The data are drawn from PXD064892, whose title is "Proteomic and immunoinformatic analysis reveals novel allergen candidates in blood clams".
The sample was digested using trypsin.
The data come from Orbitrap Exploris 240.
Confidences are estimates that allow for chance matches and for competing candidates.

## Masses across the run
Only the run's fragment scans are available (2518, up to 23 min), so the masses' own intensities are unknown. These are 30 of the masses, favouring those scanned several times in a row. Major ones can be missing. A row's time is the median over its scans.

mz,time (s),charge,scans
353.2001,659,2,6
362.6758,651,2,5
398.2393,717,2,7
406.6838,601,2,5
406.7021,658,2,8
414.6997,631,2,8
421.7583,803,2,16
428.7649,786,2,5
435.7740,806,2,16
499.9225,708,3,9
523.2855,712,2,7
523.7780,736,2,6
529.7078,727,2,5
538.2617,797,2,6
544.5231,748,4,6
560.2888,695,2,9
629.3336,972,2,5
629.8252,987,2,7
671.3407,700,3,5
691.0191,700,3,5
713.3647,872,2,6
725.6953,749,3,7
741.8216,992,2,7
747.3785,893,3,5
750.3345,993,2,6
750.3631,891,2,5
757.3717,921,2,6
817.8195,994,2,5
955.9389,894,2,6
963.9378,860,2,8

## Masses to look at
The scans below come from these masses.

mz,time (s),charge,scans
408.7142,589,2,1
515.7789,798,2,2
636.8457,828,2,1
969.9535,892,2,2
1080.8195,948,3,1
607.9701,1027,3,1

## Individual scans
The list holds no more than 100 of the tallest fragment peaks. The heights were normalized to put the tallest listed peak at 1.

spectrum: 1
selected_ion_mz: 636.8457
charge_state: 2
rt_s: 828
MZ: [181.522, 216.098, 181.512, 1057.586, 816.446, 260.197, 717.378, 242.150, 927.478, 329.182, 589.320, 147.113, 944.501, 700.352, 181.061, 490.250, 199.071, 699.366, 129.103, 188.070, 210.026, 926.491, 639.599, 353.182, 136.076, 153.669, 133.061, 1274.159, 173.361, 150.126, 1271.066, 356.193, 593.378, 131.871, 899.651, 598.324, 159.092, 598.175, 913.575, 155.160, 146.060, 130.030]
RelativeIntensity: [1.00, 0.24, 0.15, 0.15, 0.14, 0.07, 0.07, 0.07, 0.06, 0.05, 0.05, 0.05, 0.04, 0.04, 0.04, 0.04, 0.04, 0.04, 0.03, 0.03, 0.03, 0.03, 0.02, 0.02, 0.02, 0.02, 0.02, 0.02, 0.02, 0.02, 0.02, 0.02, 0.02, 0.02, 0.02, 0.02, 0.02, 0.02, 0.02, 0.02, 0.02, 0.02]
ID: SQLQVQVDDLK
Match probability: 99%
Alternatives: none close
Marked peaks: y1-H2O = 129.103, y1 = 147.113, b2-NH3 = 199.071, b2 = 216.098, y2 = 260.197, b3 = 329.182, int QVQ = 356.193, y4 = 490.250, y5 = 589.320, y6-H2O = 699.366, y6-NH3 = 700.352, y6 = 717.378, y7 = 816.446, y8-H2O = 926.491, y8-NH3 = 927.478, y8 = 944.501, y9 = 1057.586

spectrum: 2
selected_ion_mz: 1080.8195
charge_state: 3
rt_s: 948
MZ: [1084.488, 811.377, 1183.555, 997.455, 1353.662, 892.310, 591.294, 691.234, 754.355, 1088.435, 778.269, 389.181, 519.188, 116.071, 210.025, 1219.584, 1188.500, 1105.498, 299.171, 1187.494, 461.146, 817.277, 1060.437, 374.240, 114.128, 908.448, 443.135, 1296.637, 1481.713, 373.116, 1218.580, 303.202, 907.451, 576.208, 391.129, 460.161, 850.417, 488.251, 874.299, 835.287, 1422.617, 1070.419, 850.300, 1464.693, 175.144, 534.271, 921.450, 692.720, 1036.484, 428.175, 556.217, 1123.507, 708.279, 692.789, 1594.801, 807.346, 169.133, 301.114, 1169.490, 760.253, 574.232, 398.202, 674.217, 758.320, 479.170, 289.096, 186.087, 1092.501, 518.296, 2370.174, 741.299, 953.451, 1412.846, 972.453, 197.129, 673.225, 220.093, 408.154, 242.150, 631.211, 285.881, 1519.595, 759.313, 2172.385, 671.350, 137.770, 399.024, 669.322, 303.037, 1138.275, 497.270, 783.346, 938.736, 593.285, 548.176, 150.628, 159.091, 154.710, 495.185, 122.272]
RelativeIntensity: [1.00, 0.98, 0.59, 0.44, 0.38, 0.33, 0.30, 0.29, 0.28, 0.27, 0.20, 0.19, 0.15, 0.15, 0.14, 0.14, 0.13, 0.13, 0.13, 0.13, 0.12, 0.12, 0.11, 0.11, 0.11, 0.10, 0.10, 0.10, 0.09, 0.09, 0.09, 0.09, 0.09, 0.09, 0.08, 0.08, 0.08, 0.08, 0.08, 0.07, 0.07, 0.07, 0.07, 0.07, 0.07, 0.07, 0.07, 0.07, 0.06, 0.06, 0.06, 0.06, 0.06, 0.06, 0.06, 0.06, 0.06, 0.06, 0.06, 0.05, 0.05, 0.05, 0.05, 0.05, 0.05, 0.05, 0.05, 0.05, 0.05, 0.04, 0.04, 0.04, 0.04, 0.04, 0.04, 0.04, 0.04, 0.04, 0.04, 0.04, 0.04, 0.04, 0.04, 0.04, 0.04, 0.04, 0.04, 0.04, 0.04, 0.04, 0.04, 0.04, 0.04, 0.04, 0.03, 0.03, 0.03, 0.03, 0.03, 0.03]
ID: (+28.03)-DSC(+57.02)QGDSGGPVVC(+57.02)NGQLQGIVSWGYGC(+57.02)AQK(+28.03)
Match probability: 90%
Alternatives: none close
Marked peaks: a1 = 116.071, imm W = 159.091, int PV-CO = 169.133, y1 = 175.144, int QG = 186.087, int PV = 197.129, int QL = 242.150, int C(+57.02)Q = 289.096, int GQL = 299.171, int QGD = 301.114, y2 = 303.202, b3-H2O = 373.116, y3 = 374.240, b3 = 391.129, int C(+57.02)NGQ = 460.161, int C(+57.02)QGD = 461.146, b4 = 519.188, y4 = 534.271, b5 = 576.208, y5 = 591.294, b6-H2O = 673.225, b6 = 691.234, y6 = 754.355, b7-H2O = 760.253, b7 = 778.269, y7 = 811.377, b8-H2O = 817.277, b8 = 835.287, b9-H2O = 874.299, b9 = 892.310, y8 = 997.455, a11 = 1060.437, b11-H2O = 1070.419, y9 = 1084.488, b11 = 1088.435, b12-H2O = 1169.490, y10 = 1183.555, b12 = 1187.494, b12 M+1 = 1188.500, y11 = 1296.637, y12 = 1353.662, y13-NH3 = 1464.693, y13 = 1481.713, y14 = 1594.801

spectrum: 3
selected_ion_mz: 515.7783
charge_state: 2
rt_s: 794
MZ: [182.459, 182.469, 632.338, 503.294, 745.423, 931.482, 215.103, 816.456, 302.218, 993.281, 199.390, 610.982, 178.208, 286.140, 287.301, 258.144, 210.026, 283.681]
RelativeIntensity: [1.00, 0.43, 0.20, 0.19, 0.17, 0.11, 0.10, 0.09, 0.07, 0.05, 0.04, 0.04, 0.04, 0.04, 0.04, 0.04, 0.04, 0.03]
ID: VDALEQSLR
Match probability: 99%
Alternatives: none close
Marked peaks: b2 = 215.103, a3 = 258.144, b3 = 286.140, y4 = 503.294, y5 = 632.338, y6 = 745.423, y7 = 816.456, y8 = 931.482

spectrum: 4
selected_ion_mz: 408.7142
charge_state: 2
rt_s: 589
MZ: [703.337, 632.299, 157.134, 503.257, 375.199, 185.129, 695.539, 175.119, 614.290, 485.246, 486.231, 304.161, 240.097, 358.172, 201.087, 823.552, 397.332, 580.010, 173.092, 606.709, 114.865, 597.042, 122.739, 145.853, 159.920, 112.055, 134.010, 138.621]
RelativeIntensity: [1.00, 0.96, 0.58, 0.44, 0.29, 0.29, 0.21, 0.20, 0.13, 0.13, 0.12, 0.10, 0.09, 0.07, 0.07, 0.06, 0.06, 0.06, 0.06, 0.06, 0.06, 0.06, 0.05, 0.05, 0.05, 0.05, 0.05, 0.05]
ID: LAEQAER
Match probability: 90%
Alternatives: none close
Marked peaks: a2 = 157.134, int AE-CO = 173.092, y1 = 175.119, b2 = 185.129, int AE = 201.087, y2 = 304.161, y3-NH3 = 358.172, y3 = 375.199, y4-H2O = 485.246, y4-NH3 = 486.231, y4 = 503.257, y5-H2O = 614.290, y5 = 632.299, y6 = 703.337

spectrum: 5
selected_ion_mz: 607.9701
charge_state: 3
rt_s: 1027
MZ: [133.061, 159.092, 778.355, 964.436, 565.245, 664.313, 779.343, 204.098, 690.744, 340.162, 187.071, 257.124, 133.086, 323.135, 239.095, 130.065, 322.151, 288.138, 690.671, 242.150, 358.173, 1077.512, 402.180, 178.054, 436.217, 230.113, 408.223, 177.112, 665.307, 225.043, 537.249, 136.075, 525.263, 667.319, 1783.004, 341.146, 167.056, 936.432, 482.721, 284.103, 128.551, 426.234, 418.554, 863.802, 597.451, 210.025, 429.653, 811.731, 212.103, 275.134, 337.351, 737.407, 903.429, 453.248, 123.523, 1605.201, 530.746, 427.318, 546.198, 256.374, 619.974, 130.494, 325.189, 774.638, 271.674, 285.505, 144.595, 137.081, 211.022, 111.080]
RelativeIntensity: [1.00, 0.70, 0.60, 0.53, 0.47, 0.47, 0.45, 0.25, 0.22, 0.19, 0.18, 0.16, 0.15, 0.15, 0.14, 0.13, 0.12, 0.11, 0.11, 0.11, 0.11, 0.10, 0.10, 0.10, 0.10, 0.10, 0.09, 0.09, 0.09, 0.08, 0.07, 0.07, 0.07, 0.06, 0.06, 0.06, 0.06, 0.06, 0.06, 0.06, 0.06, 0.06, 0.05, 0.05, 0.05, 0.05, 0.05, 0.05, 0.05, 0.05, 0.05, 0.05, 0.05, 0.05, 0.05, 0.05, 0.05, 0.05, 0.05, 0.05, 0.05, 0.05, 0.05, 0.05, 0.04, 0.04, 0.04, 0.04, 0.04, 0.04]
ID: (+28.03)-VC(+57.02)NYVNWIQQTIAAN
Match probability: 90%
Alternatives: none close
Marked peaks: y1 = 133.061, imm Y = 136.075, imm W = 159.092, y2-NH3 = 187.071, y2 = 204.098, int QT-H2O = 212.103, int QT = 230.113, int IQ = 242.150, y3-H2O = 257.124, y3 = 275.134, b2 = 288.138, int QQT-H2O = 340.162, int QQT = 358.173, b3 = 402.180, a4 = 537.249, b4 = 565.245, b5 = 664.313, b6 = 778.355, b7 = 964.436, b8 = 1077.512

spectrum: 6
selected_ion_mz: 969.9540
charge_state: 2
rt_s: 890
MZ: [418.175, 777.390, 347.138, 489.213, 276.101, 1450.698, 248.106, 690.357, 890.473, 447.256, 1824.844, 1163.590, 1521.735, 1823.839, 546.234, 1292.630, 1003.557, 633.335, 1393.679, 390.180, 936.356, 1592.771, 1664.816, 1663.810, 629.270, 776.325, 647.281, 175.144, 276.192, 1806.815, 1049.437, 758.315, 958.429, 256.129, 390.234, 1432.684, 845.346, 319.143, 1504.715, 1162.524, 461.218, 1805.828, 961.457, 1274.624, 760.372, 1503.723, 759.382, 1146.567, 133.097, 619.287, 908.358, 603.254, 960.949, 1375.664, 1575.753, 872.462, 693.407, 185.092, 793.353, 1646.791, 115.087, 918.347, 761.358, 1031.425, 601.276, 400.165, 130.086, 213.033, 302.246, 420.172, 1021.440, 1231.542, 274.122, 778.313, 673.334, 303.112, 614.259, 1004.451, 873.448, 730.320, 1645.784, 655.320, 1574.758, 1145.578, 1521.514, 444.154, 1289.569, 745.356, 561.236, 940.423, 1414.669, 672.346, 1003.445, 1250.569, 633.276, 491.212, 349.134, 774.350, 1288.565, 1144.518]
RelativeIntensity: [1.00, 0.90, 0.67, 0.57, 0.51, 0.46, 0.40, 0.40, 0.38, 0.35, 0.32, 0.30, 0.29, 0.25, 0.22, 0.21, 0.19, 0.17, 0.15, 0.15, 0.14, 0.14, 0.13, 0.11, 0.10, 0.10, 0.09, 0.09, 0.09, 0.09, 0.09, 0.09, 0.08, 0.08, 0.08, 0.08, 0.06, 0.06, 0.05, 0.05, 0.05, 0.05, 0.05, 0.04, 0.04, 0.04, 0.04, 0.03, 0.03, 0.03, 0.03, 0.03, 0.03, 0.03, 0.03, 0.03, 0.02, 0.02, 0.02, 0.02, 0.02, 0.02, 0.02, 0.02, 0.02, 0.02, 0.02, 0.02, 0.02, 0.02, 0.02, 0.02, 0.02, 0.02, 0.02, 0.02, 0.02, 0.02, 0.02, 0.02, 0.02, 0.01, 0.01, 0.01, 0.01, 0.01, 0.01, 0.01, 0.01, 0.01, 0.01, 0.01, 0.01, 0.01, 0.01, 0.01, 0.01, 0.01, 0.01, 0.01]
ID: (+28.03)-SC(+57.02)AAAGTEC(+57.02)LISGWGNTK(+28.03)
Match probability: 90%
Alternatives: none close
Marked peaks: y1 = 175.144, a2 = 248.106, int C(+57.02)L = 274.122, b2 = 276.101, y2 = 276.192, int C(+57.02)AA = 303.112, a3 = 319.143, b3 = 347.138, a4 = 390.180, y3 = 390.234, b4-H2O = 400.165, b4 = 418.175, y4 = 447.256, a5 = 461.218, b5 = 489.213, b6 = 546.234, a7 = 619.287, b7-H2O = 629.270, y5 = 633.335, b7 = 647.281, y6-H2O = 672.346, y6-NH3 = 673.334, y6 = 690.357, b8-H2O = 758.315, y7-H2O = 759.382, b8 = 776.325, y7 = 777.390, y8-H2O = 872.462, y8-NH3 = 873.448, y8 = 890.473, a9 = 908.358, b9-H2O = 918.347, b9 = 936.356, precursor-H2O^2 = 960.949, precursor-H2O^2 M+1 = 961.457, y9 = 1003.557, a10 = 1021.440, b10-H2O = 1031.425, b10 = 1049.437, b11-H2O = 1144.518, y10-H2O = 1145.578, y10-NH3 = 1146.567, b11 = 1162.524, y10 = 1163.590, b12-H2O = 1231.542, y11-H2O = 1274.624, b13-H2O = 1288.565, b13-H2O M+1 = 1289.569, y11 = 1292.630, y12-H2O = 1375.664, y12 = 1393.679, y13-H2O = 1432.684, y13 = 1450.698, y14-H2O = 1503.723, y14-NH3 = 1504.715, y14 = 1521.735, y15-H2O = 1574.758, y15-NH3 = 1575.753, y15 = 1592.771, y16-NH3 = 1646.791, y16 = 1663.810, y16 M+1 = 1664.816, y17-H2O = 1805.828, y17-NH3 = 1806.815, y17 = 1823.839, y17 M+1 = 1824.844

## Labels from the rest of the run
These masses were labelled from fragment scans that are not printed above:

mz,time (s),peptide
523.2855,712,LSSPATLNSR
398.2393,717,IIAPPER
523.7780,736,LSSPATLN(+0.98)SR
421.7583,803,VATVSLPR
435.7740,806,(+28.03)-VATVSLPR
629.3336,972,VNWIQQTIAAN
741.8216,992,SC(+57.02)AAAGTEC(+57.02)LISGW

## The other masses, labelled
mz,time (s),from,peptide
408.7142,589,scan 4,LAEQAER
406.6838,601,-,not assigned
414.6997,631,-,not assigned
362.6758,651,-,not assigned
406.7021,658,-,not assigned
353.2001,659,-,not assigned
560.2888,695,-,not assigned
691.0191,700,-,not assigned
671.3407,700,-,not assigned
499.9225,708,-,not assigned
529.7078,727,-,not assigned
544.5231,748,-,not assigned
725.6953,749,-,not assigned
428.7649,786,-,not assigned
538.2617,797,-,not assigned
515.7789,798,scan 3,VDALEQSLR
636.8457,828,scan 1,SQLQVQVDDLK
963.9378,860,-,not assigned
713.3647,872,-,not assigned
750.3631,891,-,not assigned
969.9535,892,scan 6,(+28.03)-SC(+57.02)AAAGTEC(+57.02)LISGWGNTK(+28.03)
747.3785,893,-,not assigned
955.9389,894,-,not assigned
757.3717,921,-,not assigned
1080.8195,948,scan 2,(+28.03)-DSC(+57.02)QGDSGGPVVC(+57.02)NGQLQGIVSWGYGC(+57.02)AQK(+28.03)
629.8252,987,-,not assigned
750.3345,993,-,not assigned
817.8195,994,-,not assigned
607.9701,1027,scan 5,(+28.03)-VC(+57.02)NYVNWIQQTIAAN